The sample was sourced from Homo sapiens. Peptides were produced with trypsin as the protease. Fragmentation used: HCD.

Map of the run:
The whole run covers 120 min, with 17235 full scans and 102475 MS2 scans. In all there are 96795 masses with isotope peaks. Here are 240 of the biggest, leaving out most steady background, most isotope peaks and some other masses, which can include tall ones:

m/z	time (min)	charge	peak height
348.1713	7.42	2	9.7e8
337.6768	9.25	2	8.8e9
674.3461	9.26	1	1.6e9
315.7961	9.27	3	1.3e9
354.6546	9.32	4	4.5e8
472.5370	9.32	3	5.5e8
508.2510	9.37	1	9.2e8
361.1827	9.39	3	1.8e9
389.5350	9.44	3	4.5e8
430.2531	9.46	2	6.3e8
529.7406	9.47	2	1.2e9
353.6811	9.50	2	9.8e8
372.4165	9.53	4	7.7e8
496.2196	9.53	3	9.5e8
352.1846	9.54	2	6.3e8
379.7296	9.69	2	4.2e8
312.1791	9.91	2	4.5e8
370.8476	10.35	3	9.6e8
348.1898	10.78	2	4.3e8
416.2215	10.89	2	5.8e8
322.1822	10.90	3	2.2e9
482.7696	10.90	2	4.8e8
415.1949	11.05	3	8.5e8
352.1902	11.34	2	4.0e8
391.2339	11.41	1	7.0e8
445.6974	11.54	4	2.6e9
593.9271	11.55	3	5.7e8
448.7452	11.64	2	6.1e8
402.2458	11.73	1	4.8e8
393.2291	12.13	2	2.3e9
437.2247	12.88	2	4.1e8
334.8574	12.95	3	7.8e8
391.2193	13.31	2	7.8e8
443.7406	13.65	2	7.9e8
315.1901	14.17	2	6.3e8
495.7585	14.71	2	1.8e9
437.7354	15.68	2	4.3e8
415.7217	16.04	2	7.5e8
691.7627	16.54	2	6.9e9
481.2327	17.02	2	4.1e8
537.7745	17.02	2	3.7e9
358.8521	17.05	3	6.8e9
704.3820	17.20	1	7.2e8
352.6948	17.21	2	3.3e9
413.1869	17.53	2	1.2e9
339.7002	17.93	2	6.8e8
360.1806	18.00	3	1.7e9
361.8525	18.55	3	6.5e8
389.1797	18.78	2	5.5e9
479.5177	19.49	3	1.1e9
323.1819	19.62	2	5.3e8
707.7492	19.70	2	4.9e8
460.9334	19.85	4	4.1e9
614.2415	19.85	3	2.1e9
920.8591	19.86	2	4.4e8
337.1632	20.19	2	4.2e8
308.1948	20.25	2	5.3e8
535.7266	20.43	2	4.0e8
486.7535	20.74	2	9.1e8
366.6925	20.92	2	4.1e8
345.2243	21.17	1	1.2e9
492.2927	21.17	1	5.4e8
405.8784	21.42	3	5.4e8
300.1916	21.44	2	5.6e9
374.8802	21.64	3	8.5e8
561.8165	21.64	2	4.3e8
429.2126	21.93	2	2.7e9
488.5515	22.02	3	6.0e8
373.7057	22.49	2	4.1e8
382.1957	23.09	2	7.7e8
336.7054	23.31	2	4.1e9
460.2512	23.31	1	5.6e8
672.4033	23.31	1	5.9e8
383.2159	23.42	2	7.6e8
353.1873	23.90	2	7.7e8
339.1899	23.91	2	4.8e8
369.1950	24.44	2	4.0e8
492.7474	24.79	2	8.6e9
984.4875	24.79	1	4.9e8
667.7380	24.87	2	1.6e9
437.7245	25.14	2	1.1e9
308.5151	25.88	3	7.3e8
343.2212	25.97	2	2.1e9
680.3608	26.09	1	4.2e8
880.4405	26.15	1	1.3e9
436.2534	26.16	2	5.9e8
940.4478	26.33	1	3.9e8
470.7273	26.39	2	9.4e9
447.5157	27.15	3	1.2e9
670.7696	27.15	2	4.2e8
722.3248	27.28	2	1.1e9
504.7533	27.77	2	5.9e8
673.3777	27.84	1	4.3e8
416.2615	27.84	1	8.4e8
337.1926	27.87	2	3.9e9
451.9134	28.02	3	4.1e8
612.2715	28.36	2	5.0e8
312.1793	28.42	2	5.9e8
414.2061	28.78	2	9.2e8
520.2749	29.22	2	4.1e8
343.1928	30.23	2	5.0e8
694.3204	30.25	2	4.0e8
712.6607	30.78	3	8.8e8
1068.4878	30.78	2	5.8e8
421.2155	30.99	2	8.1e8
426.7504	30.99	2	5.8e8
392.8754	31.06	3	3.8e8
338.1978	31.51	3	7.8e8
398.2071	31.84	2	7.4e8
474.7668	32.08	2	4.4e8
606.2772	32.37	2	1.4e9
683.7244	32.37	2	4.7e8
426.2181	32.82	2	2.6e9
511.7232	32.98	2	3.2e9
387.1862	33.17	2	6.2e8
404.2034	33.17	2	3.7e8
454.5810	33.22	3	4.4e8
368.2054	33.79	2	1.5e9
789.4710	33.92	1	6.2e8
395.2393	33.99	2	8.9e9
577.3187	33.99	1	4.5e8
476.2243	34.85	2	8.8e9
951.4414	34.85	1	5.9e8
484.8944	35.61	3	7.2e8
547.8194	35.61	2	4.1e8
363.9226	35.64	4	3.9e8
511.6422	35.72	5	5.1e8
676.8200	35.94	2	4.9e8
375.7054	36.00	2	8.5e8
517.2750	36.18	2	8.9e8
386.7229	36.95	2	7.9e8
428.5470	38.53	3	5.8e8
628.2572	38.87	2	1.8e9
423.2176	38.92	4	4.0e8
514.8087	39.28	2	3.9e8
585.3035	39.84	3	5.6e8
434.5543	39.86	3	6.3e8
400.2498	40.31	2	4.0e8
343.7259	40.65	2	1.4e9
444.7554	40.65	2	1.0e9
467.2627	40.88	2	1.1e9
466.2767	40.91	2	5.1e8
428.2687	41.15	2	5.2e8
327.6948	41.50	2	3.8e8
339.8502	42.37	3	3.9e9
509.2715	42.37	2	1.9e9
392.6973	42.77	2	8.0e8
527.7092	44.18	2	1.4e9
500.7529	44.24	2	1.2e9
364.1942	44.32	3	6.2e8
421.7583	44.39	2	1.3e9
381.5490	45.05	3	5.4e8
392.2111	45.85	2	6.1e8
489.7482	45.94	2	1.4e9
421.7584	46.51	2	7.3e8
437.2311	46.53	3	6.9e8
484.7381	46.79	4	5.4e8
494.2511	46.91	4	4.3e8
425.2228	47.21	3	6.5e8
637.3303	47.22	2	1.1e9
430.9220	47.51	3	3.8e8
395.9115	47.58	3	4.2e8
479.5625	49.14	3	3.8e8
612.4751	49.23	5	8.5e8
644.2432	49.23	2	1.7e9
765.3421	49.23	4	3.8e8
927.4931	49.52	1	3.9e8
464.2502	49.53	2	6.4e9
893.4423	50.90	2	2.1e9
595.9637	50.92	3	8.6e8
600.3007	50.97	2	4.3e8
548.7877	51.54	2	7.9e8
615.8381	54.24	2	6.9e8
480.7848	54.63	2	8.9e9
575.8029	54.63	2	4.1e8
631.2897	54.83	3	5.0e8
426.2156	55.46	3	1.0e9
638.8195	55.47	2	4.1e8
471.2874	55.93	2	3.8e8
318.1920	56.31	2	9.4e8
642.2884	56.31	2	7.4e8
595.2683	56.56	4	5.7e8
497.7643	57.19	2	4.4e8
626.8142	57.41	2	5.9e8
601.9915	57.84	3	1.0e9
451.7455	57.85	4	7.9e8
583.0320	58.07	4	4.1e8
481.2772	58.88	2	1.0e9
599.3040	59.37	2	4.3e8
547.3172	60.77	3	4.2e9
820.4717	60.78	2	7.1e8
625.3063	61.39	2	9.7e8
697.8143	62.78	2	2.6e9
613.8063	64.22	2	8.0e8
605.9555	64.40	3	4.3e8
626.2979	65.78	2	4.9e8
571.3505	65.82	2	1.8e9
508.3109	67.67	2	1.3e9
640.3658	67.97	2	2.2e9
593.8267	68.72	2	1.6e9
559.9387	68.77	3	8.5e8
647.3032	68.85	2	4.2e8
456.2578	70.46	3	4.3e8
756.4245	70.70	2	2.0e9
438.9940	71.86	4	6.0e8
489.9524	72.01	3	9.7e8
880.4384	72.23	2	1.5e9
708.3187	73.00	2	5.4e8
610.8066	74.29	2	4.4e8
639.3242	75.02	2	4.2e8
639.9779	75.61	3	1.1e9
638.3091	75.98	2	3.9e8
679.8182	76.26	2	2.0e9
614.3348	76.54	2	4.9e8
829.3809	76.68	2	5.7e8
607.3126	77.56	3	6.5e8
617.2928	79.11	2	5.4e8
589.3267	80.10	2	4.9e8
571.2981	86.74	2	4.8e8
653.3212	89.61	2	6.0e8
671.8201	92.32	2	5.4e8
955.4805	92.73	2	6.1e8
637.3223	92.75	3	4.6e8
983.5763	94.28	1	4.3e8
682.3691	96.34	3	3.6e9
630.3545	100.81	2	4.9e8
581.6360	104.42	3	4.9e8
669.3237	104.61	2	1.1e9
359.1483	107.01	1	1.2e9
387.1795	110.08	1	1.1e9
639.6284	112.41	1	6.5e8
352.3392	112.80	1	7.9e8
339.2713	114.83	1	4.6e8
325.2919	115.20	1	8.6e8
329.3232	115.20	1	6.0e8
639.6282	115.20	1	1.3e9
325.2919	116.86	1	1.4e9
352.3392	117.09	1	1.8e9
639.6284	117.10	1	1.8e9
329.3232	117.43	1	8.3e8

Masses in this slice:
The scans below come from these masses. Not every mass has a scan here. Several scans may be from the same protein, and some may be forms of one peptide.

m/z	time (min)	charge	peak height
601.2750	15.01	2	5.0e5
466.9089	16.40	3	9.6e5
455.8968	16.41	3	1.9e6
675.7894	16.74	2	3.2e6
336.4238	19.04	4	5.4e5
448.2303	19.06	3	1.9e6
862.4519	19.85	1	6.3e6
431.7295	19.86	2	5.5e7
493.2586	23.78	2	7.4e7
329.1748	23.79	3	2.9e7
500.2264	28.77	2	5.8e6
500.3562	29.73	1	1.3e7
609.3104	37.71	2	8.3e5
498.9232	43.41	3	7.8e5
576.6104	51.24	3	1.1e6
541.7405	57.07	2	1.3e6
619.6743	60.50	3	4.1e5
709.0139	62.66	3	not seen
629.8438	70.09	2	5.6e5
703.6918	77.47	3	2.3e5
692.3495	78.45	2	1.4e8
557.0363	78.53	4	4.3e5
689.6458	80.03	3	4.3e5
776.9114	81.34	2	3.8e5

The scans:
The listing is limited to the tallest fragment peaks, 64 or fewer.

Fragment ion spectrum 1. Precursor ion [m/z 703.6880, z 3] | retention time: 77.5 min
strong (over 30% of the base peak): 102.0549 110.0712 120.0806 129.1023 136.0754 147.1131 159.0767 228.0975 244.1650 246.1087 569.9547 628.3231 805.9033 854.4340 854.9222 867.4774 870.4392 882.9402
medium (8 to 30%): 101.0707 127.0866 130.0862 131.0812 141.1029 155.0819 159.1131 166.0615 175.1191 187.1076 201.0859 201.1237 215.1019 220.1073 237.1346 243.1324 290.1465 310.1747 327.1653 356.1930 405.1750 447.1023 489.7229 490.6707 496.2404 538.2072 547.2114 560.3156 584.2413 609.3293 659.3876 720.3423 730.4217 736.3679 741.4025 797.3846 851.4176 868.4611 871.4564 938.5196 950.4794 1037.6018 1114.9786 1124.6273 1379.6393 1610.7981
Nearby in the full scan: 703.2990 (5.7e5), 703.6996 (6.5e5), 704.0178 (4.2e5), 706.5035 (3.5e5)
Rank 1: SASVGPPMEESVAHAVAAVGSR, 99%
Interpreted peaks: 102.0549 [immonium E] | 110.0712 [immonium H] | 131.0812 [a2] | 159.0767 [b2] | 175.1191 [y1] | 228.0975 [b3-H2O] | 246.1087 [b3] | 327.1653 [b4-H2O] | 560.3156 [y6] | 584.2413 [int PPMEE] | 659.3876 [y7] | 730.4217 [y8] | 797.3846 [y16-NH3++] | 805.9033 [y16++] | 854.4340 [y17++] | 867.4774 [y9] | 882.9402 [y18++] | 938.5196 [y10] | 1124.6273 [y12] | 1379.6393 [b14] | 1610.7981 [y16]

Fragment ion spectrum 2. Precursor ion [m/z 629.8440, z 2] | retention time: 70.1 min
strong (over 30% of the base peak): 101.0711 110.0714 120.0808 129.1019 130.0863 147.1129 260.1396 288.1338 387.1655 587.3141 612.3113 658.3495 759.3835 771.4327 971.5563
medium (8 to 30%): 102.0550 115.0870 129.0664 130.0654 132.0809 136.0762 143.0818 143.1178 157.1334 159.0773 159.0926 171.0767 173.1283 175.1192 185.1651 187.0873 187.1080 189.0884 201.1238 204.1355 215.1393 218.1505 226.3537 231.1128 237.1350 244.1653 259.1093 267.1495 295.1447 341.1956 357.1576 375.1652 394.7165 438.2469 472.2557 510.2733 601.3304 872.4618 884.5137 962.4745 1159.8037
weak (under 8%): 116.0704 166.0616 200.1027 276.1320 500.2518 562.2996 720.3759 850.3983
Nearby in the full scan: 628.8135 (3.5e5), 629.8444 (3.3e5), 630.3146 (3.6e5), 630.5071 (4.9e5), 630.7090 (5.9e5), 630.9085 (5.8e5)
Rank 1: TWSLLAPSQGAK, 99%
Interpreted peaks: 101.0711 [immonium Q] | 129.1019 [y1-H2O] | 130.0863 [y1-NH3] | 147.1129 [y1] | 159.0926 [immonium W] | 201.1238 [y2-NH3] | 218.1505 [y2] | 260.1396 [a2] | 288.1338 [b2] | 357.1576 [b3-H2O] | 375.1652 [b3] | 472.2557 [y5-H2O] | 587.3141 [y6] | 601.3304 [b5] | 658.3495 [y7] | 771.4327 [y8] | 884.5137 [y9] | 971.5563 [y10]

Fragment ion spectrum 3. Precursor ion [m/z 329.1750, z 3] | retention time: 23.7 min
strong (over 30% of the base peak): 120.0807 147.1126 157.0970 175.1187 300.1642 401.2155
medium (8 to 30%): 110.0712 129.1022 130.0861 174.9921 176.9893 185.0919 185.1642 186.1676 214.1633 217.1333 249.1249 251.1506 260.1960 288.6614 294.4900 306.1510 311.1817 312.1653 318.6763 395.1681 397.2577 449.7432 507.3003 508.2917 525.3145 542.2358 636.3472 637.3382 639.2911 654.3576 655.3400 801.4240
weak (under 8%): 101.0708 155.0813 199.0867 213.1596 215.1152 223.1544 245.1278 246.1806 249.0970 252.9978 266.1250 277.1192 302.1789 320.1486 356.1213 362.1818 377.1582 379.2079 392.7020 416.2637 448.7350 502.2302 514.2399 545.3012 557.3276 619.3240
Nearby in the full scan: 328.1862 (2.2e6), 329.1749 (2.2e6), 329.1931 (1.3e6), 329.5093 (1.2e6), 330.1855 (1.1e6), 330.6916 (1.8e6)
Rank 1: SPFEQHIK, 99%
Interpreted peaks: 101.0708 [immonium Q] | 110.0712 [immonium H] | 120.0807 [immonium F] | 129.1022 [y1-H2O] | 130.0861 [y1-NH3] | 147.1126 [y1] | 157.0970 [a2] | 185.0919 [b2] | 217.1333 [int PF-CO] | 223.1544 [int HI-CO] | 245.1278 [int PF] | 249.1249 [int FE-CO] | 251.1506 [int HI] | 260.1960 [y2] | 266.1250 [int QH] | 277.1192 [int FE] | 300.1642 [y7+++] | 318.6763 [y5-H2O++] | 377.1582 [int EQH-H2O] | 379.2079 [int QHI] | 392.7020 [y6-NH3++] | 395.1681 [int EQH] | 397.2577 [y3] | 401.2155 [y6++] | 449.7432 [y7++] | 502.2302 [int PFEQ] | 507.3003 [y4-H2O] | 508.2917 [y4-NH3] | 525.3145 [y4] | 542.2358 [int FEQH] | 636.3472 [y5-H2O] | 639.2911 [int PFEQH] | 654.3576 [y5] | 801.4240 [y6]

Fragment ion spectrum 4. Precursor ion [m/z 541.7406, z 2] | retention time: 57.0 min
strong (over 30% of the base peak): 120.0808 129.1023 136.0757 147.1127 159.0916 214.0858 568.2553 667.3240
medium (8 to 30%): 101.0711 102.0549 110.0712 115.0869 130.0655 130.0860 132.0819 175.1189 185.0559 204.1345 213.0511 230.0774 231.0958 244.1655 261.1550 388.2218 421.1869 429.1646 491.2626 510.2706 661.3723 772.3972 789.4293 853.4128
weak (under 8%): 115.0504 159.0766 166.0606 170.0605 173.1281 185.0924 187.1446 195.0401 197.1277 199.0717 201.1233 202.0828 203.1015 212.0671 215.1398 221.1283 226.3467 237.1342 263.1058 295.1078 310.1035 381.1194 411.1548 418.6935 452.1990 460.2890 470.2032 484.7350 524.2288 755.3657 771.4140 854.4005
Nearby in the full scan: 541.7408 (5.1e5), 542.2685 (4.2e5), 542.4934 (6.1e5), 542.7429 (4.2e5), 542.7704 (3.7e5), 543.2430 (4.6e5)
Rank 1: DNWVFC[Carbamidomethyl]GGK, 99%
Interpreted peaks: 115.0504 [int GG] | 120.0808 [immonium F] | 129.1023 [y1-H2O] | 130.0860 [y1-NH3] | 147.1127 [y1] | 159.0916 [immonium W] | 202.0828 [a2] | 204.1345 [y2] | 212.0671 [b2-H2O] | 213.0511 [b2-NH3] | 230.0774 [b2] | 261.1550 [y3] | 418.6935 [y7-NH3++] | 421.1869 [y4] | 568.2553 [y5] | 667.3240 [y6]

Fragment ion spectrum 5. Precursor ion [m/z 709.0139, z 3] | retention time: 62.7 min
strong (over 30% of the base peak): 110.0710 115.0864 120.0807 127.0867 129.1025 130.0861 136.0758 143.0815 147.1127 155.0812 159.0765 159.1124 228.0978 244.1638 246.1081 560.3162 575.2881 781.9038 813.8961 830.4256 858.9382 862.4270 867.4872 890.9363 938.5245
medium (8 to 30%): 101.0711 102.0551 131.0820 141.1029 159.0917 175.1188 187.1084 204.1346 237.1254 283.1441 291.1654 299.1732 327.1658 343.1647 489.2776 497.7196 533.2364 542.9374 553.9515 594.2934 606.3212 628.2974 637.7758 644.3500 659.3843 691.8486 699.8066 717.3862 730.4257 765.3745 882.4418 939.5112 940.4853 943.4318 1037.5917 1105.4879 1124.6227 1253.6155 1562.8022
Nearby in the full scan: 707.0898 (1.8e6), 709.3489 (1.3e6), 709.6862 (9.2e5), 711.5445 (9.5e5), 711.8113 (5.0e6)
Relative to scan 1, the neutral mass is about 15.98 Da heavier. Recurring here: that scan's b3, y1, y6, y7, y8, y9, y10 and y12. Moved by the same mass, divided by the ion's charge: that scan's y16++ to 813.8961, y17++ to 862.4270, y18++ to 890.9363.
Rank 1: SASVGPPM[Oxidation]EESVAHAVAAVGSR, 99%
Interpreted peaks: 102.0551 [immonium E] | 110.0710 [immonium H] | 131.0820 [a2] | 159.0765 [b2] | 175.1188 [y1] | 228.0978 [b3-H2O] | 246.1081 [b3] | 299.1732 [int AAVG] | 327.1658 [b4-H2O] | 489.2776 [y5] | 560.3162 [y6] | 659.3843 [y7] | 691.8486 [y14++] | 730.4257 [y8] | 765.3745 [y15++] | 781.9038 [y16-CH4SO++] | 813.8961 [y16++] | 830.4256 [y17-CH4SO++] | 858.9382 [y18-CH4SO++] | 862.4270 [y17++] | 867.4872 [y9] | 890.9363 [y18++] | 938.5245 [y10] | 940.4853 [y19++] | 1037.5917 [y11] | 1124.6227 [y12] | 1562.8022 [y16-CH4SO]

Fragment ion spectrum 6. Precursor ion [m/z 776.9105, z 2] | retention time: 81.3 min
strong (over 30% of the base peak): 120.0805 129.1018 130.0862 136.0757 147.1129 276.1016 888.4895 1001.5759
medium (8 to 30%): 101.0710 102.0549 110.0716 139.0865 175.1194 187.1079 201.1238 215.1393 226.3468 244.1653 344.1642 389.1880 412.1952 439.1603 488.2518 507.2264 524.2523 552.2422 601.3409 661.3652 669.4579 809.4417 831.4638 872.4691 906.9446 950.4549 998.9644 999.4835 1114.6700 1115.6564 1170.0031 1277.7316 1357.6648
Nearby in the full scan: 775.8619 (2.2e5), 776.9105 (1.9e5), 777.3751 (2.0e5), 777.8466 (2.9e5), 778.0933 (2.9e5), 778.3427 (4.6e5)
Rank 1: GAM[Oxidation]YLLGGLTAGGVTR, 90%
Interpreted peaks: 101.0710 [a2] | 136.0757 [immonium Y] | 175.1194 [y1] | 201.1238 [int VT] | 215.1393 [int LT] | 276.1016 [b3] | 439.1603 [b4] | 488.2518 [b5-CH4SO] | 524.2523 [a5] | 552.2422 [b5] | 661.3652 [y7] | 831.4638 [y9] | 888.4895 [y10] | 1001.5759 [y11] | 1114.6700 [y12] | 1277.7316 [y13]

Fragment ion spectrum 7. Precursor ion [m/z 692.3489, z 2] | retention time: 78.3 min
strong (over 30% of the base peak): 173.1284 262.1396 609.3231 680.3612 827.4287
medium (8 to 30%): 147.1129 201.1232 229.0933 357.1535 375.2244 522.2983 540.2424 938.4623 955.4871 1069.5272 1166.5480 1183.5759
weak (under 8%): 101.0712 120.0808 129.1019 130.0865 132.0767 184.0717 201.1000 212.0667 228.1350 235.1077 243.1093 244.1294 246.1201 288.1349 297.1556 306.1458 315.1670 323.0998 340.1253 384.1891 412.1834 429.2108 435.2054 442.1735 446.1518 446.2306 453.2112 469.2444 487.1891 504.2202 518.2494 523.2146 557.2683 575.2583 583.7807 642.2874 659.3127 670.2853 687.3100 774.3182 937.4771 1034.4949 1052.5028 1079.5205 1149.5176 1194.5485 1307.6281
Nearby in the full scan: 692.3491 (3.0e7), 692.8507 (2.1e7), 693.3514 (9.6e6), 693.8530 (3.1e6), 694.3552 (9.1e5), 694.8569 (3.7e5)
Rank 1: SLNNQFASFIDK, 99%
Interpreted peaks: 101.0712 [immonium Q] | 120.0808 [immonium F] | 129.1019 [y1-H2O] | 130.0865 [y1-NH3] | 147.1129 [y1] | 173.1284 [a2] | 201.1000 [int NN-CO] | 201.1232 [b2] | 228.1350 [int LN] | 229.0933 [int NN] | 235.1077 [int SF] | 243.1093 [int NQ] | 244.1294 [y2-H2O] | 262.1396 [y2] | 288.1349 [int FAS-H2O] | 297.1556 [b3-H2O] | 306.1458 [int FAS] | 315.1670 [b3] | 357.1535 [int NNQ] | 375.2244 [y3] | 412.1834 [b4-NH3] | 429.2108 [b4] | 453.2112 [int FASF] | 469.2444 [y8-H2O++] | 504.2202 [int NNQF] | 540.2424 [b5-NH3] | 557.2683 [b5] | 583.7807 [y10-NH3++] | 609.3231 [y5] | 680.3612 [y6] | 687.3100 [b6-NH3] | 827.4287 [y7] | 937.4771 [y8-H2O] | 938.4623 [y8-NH3] | 955.4871 [y8] | 1052.5028 [y9-NH3] | 1069.5272 [y9] | 1166.5480 [y10-NH3] | 1183.5759 [y10]

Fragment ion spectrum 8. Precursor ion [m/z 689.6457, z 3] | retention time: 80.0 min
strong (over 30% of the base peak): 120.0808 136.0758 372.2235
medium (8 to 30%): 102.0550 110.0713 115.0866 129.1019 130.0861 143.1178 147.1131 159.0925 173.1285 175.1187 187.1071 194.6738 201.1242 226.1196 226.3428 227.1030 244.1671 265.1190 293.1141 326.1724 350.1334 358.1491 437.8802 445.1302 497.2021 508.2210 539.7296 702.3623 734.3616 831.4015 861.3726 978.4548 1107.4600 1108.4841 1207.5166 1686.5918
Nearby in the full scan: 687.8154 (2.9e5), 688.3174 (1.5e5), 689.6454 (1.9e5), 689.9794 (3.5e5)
Rank 1: YEGWPEVVEM[Oxidation]EGC[Carbamidomethyl]IPQK, 99%
Interpreted peaks: 102.0550 [immonium E] | 129.1019 [y1-H2O] | 130.0861 [y1-NH3] | 136.0758 [immonium Y] | 147.1131 [y1] | 159.0925 [immonium W] | 226.1196 [int PQ] | 227.1030 [int PE] | 265.1190 [a2] | 293.1141 [b2] | 326.1724 [int PEV] | 350.1334 [b3] | 372.2235 [y3] | 702.3623 [y6] | 831.4015 [y7] | 861.3726 [b7] | 978.4548 [y8] | 1107.4600 [y9]

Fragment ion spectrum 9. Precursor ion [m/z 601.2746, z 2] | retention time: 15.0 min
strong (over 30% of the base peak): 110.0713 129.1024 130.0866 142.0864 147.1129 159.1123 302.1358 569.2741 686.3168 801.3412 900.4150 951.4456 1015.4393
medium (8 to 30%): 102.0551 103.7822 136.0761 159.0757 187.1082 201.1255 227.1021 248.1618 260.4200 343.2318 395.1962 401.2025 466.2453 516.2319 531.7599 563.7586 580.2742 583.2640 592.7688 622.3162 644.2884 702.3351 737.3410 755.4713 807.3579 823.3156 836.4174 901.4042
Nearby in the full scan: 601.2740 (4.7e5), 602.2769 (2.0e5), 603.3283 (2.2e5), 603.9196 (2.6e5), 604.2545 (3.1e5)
Rank 1: K[Carboxymethyl]DVDGAYM[Oxidation]TK, 75% or none of these, 25%
Interpreted peaks: 129.1024 [y1-H2O] | 130.0866 [y1-NH3] | 136.0761 [immonium Y] | 147.1129 [y1] | 159.1123 [a1] | 248.1618 [y2] | 302.1358 [b2] | 395.1962 [y3] | 401.2025 [b3] | 516.2319 [b4] | 569.2741 [prec-CH4SO++] | 592.7688 [prec-NH3++] | 622.3162 [y6-CH4SO] | 644.2884 [b6] | 686.3168 [y6] | 801.3412 [y7] | 807.3579 [b7] | 836.4174 [y8-CH4SO] | 900.4150 [y8] | 951.4456 [y9-CH4SO] | 1015.4393 [y9]

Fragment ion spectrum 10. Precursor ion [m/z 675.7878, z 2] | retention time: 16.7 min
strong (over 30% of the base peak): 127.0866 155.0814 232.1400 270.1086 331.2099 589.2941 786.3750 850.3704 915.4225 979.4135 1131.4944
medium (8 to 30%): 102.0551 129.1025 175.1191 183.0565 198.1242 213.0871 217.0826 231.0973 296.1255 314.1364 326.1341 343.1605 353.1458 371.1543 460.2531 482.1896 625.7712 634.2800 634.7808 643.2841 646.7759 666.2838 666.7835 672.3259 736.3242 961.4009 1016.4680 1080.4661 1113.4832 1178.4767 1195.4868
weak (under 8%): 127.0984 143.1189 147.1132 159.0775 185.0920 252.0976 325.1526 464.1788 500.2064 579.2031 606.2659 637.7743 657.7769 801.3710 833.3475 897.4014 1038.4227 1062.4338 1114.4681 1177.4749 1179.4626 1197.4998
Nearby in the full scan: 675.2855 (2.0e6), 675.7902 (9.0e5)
Rank 1: GPDTENM[Oxidation]EEVGR with an M+1 precursor, 99%
Interpreted peaks: 102.0551 [immonium E] | 127.0866 [a2] | 155.0814 [b2] | 175.1191 [y1] | 185.0920 [int PD-CO] | 213.0871 [int PD] | 217.0826 [int DT] | 231.0973 [int TE] | 232.1400 [y2] | 252.0976 [b3-H2O] | 270.1086 [b3] | 296.1255 [int PDT-H2O] | 314.1364 [int PDT] | 331.2099 [y3] | 343.1605 [a4] | 353.1458 [b4-H2O] | 371.1543 [b4] | 460.2531 [y4] | 482.1896 [b5-H2O] | 500.2064 [b5] | 589.2941 [y5] | 637.7743 [y11-H2O++] | 643.2841 [prec-CH4SO++] | 646.7759 [y11++] | 666.2838 [prec-H2O++] | 666.7835 [prec-H2O++ isotope] | 736.3242 [y6] | 786.3750 [y7-CH4SO] | 833.3475 [y7-NH3] | 850.3704 [y7] | 915.4225 [y8-CH4SO] | 961.4009 [y8-H2O] | 979.4135 [y8] | 1016.4680 [y9-CH4SO] | 1080.4661 [y9] | 1131.4944 [y10-CH4SO] | 1177.4749 [y10-H2O] | 1178.4767 [y10-NH3] | 1195.4868 [y10]

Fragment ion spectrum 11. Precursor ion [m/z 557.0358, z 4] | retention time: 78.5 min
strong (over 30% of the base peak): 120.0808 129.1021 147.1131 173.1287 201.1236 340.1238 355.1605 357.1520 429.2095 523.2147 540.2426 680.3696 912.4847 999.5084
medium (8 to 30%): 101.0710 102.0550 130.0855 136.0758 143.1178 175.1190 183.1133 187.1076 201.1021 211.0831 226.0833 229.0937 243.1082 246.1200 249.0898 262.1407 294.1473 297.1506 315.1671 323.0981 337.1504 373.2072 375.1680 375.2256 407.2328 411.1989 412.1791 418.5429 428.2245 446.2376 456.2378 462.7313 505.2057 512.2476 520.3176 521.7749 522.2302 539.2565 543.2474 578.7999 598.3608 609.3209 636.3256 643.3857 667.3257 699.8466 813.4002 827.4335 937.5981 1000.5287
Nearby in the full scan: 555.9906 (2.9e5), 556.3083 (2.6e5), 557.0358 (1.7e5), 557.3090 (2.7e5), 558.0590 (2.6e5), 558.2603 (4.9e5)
Compared with scan 7, the neutral mass is about 841.43 Da heavier. Recurring here: scan 7's y1, y2, y3, y5, y6 and y7.
Rank 1: EREQIK[Carboxymethyl]SLNNQFASFIDK, 70% or none of these, 30%
Interpreted peaks: 101.0710 [immonium Q] | 102.0550 [a1] | 120.0808 [immonium F] | 129.1021 [y1-H2O] | 130.0855 [y1-NH3] | 147.1131 [y1] | 262.1407 [y2] | 315.1671 [int SLN] | 357.1520 [int NNQ] | 375.2256 [y3] | 429.2095 [int SLNN] | 456.2378 [b7-H2O++] | 521.7749 [b8++] | 543.2474 [b4] | 578.7999 [b9++] | 609.3209 [y5] | 680.3696 [y6] | 699.8466 [b11++] | 827.4335 [y7]

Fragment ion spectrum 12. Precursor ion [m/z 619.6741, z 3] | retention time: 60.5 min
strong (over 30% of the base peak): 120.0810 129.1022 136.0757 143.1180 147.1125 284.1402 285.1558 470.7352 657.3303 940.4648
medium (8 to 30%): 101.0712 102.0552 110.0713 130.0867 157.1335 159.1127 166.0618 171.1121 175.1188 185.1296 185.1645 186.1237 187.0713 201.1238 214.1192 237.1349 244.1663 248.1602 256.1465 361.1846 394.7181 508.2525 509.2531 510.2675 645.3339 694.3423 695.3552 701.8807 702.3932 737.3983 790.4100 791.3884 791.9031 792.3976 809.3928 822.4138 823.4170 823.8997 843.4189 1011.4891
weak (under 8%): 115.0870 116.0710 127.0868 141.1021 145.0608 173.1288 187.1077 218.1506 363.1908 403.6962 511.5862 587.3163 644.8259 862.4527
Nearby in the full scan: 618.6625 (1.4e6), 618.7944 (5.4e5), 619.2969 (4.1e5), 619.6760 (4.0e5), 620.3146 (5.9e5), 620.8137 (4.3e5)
Rank 1: GINVALANGK[Carbamidomethyl]TGEVLDTK, 70% or none of these, 30%
Interpreted peaks: 102.0552 [immonium E] | 116.0710 [y2-NH3++] | 129.1022 [y1-H2O] | 130.0867 [y1-NH3] | 143.1180 [a2] | 147.1125 [y1] | 171.1121 [b2] | 248.1602 [y2] | 285.1558 [b3] | 363.1908 [y3] | 645.3339 [y12++] | 701.8807 [y13++] | 737.3983 [y14++] | 862.4527 [y8]

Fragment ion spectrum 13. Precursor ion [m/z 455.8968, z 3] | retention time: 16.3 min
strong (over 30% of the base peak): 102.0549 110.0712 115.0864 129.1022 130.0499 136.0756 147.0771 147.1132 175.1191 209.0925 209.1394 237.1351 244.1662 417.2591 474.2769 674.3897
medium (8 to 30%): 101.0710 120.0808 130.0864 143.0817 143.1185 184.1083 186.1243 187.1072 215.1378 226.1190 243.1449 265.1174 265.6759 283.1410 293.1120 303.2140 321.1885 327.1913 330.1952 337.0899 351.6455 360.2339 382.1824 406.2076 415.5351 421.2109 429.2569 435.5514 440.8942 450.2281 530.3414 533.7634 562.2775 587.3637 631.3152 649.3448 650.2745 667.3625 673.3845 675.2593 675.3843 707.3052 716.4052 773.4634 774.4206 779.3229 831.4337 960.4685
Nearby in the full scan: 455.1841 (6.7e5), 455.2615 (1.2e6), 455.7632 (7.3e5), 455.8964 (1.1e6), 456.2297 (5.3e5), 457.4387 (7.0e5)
Rank 1: NKYEDEINK[Carbamidomethyl]R, 70% or none of these, 30%
Interpreted peaks: 102.0549 [immonium E] | 136.0756 [immonium Y] | 175.1191 [y1] | 226.1190 [b2-NH3] | 243.1449 [b2] | 360.2339 [y2] | 406.2076 [b3] | 421.2109 [int KYE] | 450.2281 [prec-NH3+++] | 474.2769 [y3] | 562.2775 [y8++] | 587.3637 [y4] | 650.2745 [b5] | 716.4052 [y5] | 779.3229 [b6] | 831.4337 [y6] | 960.4685 [y7]

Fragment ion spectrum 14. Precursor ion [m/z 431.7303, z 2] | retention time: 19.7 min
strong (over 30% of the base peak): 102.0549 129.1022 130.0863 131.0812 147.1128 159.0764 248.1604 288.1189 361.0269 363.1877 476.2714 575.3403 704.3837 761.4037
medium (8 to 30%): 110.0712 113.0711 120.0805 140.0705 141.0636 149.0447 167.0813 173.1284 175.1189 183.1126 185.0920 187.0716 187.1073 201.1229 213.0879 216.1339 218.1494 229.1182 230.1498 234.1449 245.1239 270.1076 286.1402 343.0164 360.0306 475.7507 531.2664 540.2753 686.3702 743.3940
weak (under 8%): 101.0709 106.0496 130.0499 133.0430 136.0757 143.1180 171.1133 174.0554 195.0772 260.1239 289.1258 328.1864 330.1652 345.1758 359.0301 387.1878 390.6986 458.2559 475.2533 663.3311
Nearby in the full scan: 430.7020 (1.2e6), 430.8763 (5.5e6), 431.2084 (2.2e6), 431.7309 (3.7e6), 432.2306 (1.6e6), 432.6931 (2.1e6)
Rank 1: TGEVLDTK, 99%
Interpreted peaks: 102.0549 [immonium E] | 129.1022 [y1-H2O] | 130.0863 [y1-NH3] | 131.0812 [a2] | 141.0636 [b2-H2O] | 147.1128 [y1] | 159.0764 [b2] | 187.0716 [int GE] | 201.1229 [int EV-CO] | 229.1182 [int EV] | 230.1498 [y2-H2O] | 248.1604 [y2] | 260.1239 [a3] | 270.1076 [b3-H2O] | 286.1402 [int GEV] | 288.1189 [b3] | 328.1864 [int VLD] | 330.1652 [int LDT] | 345.1758 [y3-H2O] | 363.1877 [y3] | 387.1878 [b4] | 458.2559 [y4-H2O] | 476.2714 [y4] | 575.3403 [y5] | 686.3702 [y6-H2O] | 704.3837 [y6] | 743.3940 [y7-H2O] | 761.4037 [y7]

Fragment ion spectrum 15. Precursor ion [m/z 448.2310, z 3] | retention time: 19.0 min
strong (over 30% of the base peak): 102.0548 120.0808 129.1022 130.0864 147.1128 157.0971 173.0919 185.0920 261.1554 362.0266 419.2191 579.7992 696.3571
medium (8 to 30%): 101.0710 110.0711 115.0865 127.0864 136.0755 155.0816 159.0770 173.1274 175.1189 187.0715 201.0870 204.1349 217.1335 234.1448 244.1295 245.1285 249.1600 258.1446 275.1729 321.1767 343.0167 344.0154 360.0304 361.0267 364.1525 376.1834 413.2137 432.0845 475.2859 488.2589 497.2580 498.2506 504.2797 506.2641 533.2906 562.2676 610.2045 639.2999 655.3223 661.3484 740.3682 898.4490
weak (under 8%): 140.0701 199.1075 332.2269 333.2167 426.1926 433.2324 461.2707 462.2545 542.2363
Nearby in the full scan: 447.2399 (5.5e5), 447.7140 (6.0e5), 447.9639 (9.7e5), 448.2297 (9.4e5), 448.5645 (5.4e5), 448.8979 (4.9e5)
Compared with scan 3, this peptide measures about 357.17 Da heavier. The peaks in common include scan 3's b2 and y1. Moved by the same mass, divided by the ion's charge: scan 3's y6++ to 579.7992 (y9++ here), y7+++ to 419.2191 (y10+++ here).
Rank 1: SPFEQHIKN[Deamidated]NK, 95% or SPFEQHIKNN[Deamidated]K, 5%
Same sequence; the site is what is uncertain.
Interpreted peaks for the leading candidate: 101.0710 [immonium Q] | 102.0548 [immonium E] | 110.0711 [immonium H] | 120.0808 [immonium F] | 129.1022 [y1-H2O] | 130.0864 [y1-NH3] | 147.1128 [y1] | 157.0971 [a2] | 185.0920 [b2] | 244.1295 [y2-NH3] | 261.1554 [y2] | 376.1834 [y3] | 419.2191 [y10+++] | 433.2324 [y7-NH3++] | 497.2580 [y8-H2O++] | 504.2797 [y4] | 506.2641 [y8++] | 542.2363 [int FEQH] | 579.7992 [y9++]

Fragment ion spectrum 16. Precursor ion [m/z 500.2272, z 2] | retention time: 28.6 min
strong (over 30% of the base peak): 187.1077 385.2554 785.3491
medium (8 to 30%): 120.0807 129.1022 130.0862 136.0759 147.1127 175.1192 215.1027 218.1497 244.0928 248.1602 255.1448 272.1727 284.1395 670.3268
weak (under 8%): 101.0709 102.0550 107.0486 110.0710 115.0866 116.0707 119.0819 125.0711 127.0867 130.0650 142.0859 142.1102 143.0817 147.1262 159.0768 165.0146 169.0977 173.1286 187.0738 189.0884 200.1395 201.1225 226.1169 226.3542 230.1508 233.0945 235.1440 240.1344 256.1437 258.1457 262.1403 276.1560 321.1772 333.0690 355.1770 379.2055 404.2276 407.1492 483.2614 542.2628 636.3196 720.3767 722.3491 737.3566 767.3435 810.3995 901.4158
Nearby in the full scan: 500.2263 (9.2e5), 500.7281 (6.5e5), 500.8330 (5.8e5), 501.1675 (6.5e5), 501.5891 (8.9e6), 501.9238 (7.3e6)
Rank 1: DVDGAYMTK, 99%
Interpreted peaks: 129.1022 [y1-H2O] | 130.0862 [y1-NH3] | 136.0759 [immonium Y] | 147.1127 [y1] | 187.1077 [a2] | 215.1027 [b2] | 230.1508 [y2-H2O] | 233.0945 [int MT] | 244.0928 [int DGA] | 248.1602 [y2] | 542.2628 [y4] | 670.3268 [y6] | 767.3435 [y7-H2O] | 785.3491 [y7]

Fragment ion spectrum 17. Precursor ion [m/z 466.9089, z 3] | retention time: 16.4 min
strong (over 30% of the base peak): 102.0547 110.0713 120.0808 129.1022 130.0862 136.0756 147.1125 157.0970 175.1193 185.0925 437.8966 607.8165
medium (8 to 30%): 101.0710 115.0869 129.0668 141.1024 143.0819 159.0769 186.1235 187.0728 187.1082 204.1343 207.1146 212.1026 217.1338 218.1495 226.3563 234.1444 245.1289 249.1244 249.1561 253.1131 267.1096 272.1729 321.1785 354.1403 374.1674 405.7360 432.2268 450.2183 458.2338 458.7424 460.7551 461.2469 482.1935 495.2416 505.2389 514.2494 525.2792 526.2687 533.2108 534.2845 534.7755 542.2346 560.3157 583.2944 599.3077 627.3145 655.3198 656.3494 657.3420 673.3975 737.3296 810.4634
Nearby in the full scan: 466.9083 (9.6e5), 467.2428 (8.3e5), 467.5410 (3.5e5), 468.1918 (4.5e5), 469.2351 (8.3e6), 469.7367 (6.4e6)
Rank 1: SPFEQHIK[Carbamidomethyl]NNK, 45% or SPFEQHIKNNK[Carbamidomethyl], 15% or none of these, 40%
Same sequence; the site is what is uncertain.
Interpreted peaks for the leading candidate: 101.0710 [immonium Q] | 102.0547 [immonium E] | 110.0713 [immonium H] | 120.0808 [immonium F] | 129.1022 [y1-H2O] | 130.0862 [y1-NH3] | 147.1125 [y1] | 157.0970 [a2] | 185.0925 [b2] | 217.1338 [int PF-CO] | 245.1289 [int PF] | 405.7360 [y6++] | 437.8966 [y10+++] | 461.2469 [y7-NH3++] | 525.2792 [y8-H2O++] | 534.2845 [y8++] | 542.2346 [int FEQH] | 560.3157 [y4] | 599.3077 [y9-NH3++] | 607.8165 [y9++] | 656.3494 [y10++] | 673.3975 [y5] | 810.4634 [y6]

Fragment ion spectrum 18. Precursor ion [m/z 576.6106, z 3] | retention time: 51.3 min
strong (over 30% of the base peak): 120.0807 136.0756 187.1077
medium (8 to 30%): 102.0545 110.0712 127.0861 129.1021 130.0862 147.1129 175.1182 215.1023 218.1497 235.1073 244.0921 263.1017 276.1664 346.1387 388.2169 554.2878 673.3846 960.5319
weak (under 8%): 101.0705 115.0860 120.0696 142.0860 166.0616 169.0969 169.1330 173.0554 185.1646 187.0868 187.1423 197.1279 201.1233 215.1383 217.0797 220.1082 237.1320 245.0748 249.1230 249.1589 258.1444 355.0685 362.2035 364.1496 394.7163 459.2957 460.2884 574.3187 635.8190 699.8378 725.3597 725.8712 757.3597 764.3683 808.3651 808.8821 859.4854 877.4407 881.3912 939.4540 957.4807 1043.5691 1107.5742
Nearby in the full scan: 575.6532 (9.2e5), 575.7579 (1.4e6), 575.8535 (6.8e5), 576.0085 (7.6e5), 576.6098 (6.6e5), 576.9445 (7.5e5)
Rank 1: DVDGAYM[Oxidation]TK[Carboxymethyl]VDLQAK, 75% or none of these, 25%
Interpreted peaks: 101.0705 [immonium Q] | 129.1021 [y1-H2O] | 130.0862 [y1-NH3] | 136.0756 [immonium Y] | 147.1129 [y1] | 173.0554 [int DG] | 187.1077 [a2] | 201.1233 [y2-NH3] | 215.1023 [b2] | 218.1497 [y2] | 235.1073 [int AY] | 244.0921 [int DGA] | 459.2957 [y4] | 554.2878 [y9++] | 574.3187 [y5] | 635.8190 [y10++] | 673.3846 [y6] | 725.3597 [y13-CH4SO++] | 757.3597 [y13++] | 859.4854 [y7] | 960.5319 [y8] | 1043.5691 [y9-CH4SO] | 1107.5742 [y9]

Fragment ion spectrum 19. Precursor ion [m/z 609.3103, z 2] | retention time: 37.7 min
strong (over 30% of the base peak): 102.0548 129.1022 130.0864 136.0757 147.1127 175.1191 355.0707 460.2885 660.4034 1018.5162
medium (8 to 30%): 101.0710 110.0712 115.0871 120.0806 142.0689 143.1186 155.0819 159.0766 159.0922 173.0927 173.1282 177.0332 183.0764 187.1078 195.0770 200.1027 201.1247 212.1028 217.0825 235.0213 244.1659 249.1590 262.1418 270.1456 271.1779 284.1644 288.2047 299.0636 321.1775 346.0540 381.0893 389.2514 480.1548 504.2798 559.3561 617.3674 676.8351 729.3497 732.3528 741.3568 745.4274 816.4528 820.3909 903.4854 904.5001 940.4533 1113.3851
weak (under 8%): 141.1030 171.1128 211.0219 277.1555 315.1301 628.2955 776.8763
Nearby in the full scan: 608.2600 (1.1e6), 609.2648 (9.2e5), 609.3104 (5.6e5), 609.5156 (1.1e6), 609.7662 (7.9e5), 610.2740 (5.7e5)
Rank 1: AQDSAQLSELR, 99%
Interpreted peaks: 101.0710 [immonium Q] | 102.0548 [immonium E] | 175.1191 [y1] | 183.0764 [b2-NH3] | 200.1027 [b2] | 271.1779 [y2-NH3] | 288.2047 [y2] | 315.1301 [b3] | 504.2798 [y4] | 617.3674 [y5] | 745.4274 [y6] | 816.4528 [y7] | 903.4854 [y8] | 1018.5162 [y9]

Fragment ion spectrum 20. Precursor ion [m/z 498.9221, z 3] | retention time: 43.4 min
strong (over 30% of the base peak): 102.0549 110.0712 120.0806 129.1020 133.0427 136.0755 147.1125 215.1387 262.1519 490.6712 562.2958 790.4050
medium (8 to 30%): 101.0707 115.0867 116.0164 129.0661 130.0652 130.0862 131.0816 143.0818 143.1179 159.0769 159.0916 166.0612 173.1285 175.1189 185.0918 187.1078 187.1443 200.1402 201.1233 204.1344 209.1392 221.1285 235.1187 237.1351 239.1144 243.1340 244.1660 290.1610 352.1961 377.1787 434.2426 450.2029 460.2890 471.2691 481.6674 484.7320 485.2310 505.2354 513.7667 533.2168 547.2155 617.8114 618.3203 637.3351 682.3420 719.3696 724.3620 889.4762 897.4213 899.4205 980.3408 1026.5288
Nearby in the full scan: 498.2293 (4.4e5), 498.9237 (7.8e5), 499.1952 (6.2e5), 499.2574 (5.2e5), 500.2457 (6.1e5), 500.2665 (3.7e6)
Rank 1: LEEPHVATLQDSR, 99%
Interpreted peaks: 101.0707 [immonium Q] | 102.0549 [immonium E] | 110.0712 [immonium H] | 175.1189 [y1] | 215.1387 [a2] | 243.1340 [b2] | 262.1519 [y2] | 377.1787 [y3] | 505.2354 [y4] | 513.7667 [y9++] | 562.2958 [y10++] | 617.8114 [y11-H2O++] | 618.3203 [y5] | 682.3420 [y12-H2O++] | 719.3696 [y6] | 790.4050 [y7] | 889.4762 [y8] | 1026.5288 [y9]

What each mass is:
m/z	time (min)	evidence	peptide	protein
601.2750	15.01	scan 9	K[Carboxymethyl]DVDGAYM[Oxidation]TK (uncertain)	KRT1 (or a close relative), if the peptide is right
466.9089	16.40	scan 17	SPFEQHIK[Carbamidomethyl]NNK (only a guess)	FAM3C, if the peptide is right
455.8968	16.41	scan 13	NKYEDEINK[Carbamidomethyl]R (uncertain)	KRT1 (or a close relative), if the peptide is right
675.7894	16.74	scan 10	GPDTENM[Oxidation]EEVGR with an M+1 precursor	MEGF8
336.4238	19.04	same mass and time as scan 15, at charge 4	SPFEQHIKN[Deamidated]NK (site uncertain)	FAM3C
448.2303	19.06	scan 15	SPFEQHIKN[Deamidated]NK (site uncertain)	FAM3C
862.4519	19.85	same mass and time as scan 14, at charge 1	TGEVLDTK	FAM3C
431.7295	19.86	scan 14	TGEVLDTK	FAM3C
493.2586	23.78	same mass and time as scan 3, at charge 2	SPFEQHIK	FAM3C
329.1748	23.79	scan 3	SPFEQHIK	FAM3C
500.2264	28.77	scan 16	DVDGAYMTK	KRT1 (or a close relative)
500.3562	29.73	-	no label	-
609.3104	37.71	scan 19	AQDSAQLSELR	TMEM132C
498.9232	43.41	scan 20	LEEPHVATLQDSR	TMEM132C
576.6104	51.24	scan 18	DVDGAYM[Oxidation]TK[Carboxymethyl]VDLQAK (uncertain)	KRT1 (or a close relative), if the peptide is right
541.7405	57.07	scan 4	DNWVFC[Carbamidomethyl]GGK	FAM3C
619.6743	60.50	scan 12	GINVALANGK[Carbamidomethyl]TGEVLDTK (uncertain)	FAM3C, if the peptide is right
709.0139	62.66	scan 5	SASVGPPM[Oxidation]EESVAHAVAAVGSR	MEGF8
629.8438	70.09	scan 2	TWSLLAPSQGAK	MEGF8
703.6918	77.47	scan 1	SASVGPPMEESVAHAVAAVGSR	MEGF8
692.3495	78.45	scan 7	SLNNQFASFIDK	KRT1 (or a close relative)
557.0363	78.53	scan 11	EREQIK[Carboxymethyl]SLNNQFASFIDK (uncertain)	KRT1 (or a close relative), if the peptide is right
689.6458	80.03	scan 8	YEGWPEVVEM[Oxidation]EGC[Carbamidomethyl]IPQK	FAM3C
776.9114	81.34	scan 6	GAM[Oxidation]YLLGGLTAGGVTR	MEGF8

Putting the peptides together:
- Scans 1, 2, 5, 6 and 10: 4 peptides of Multiple epidermal growth factor-like domains protein 8 (MEGF8, Q7Z7M0). These scans cover residues 760-771, 1579-1594, 1714-1725 and 1831-1852 of its 2845 residues.
- Scans 3, 4, 8, 14 and 15: 5 peptides of Protein FAM3C (FAM3C, Q92520). These scans cover residues 113-120, 180-188, 194-204 and 209-225 of its 227 residues. Scans 12 and 17 may belong here too.
- Scans 7 and 16: 2 peptides of Keratin, type II cytoskeletal 1 (KRT1, P04264). These scans cover residues 186-197 and 290-298 of its 644 residues. Scans 9, 11, 13 and 18 may belong here too.
- Scans 19 and 20: 2 peptides of Transmembrane protein 132C (TMEM132C, Q8N3T6). These scans cover residues 277-287 and 618-630 of its 1108 residues.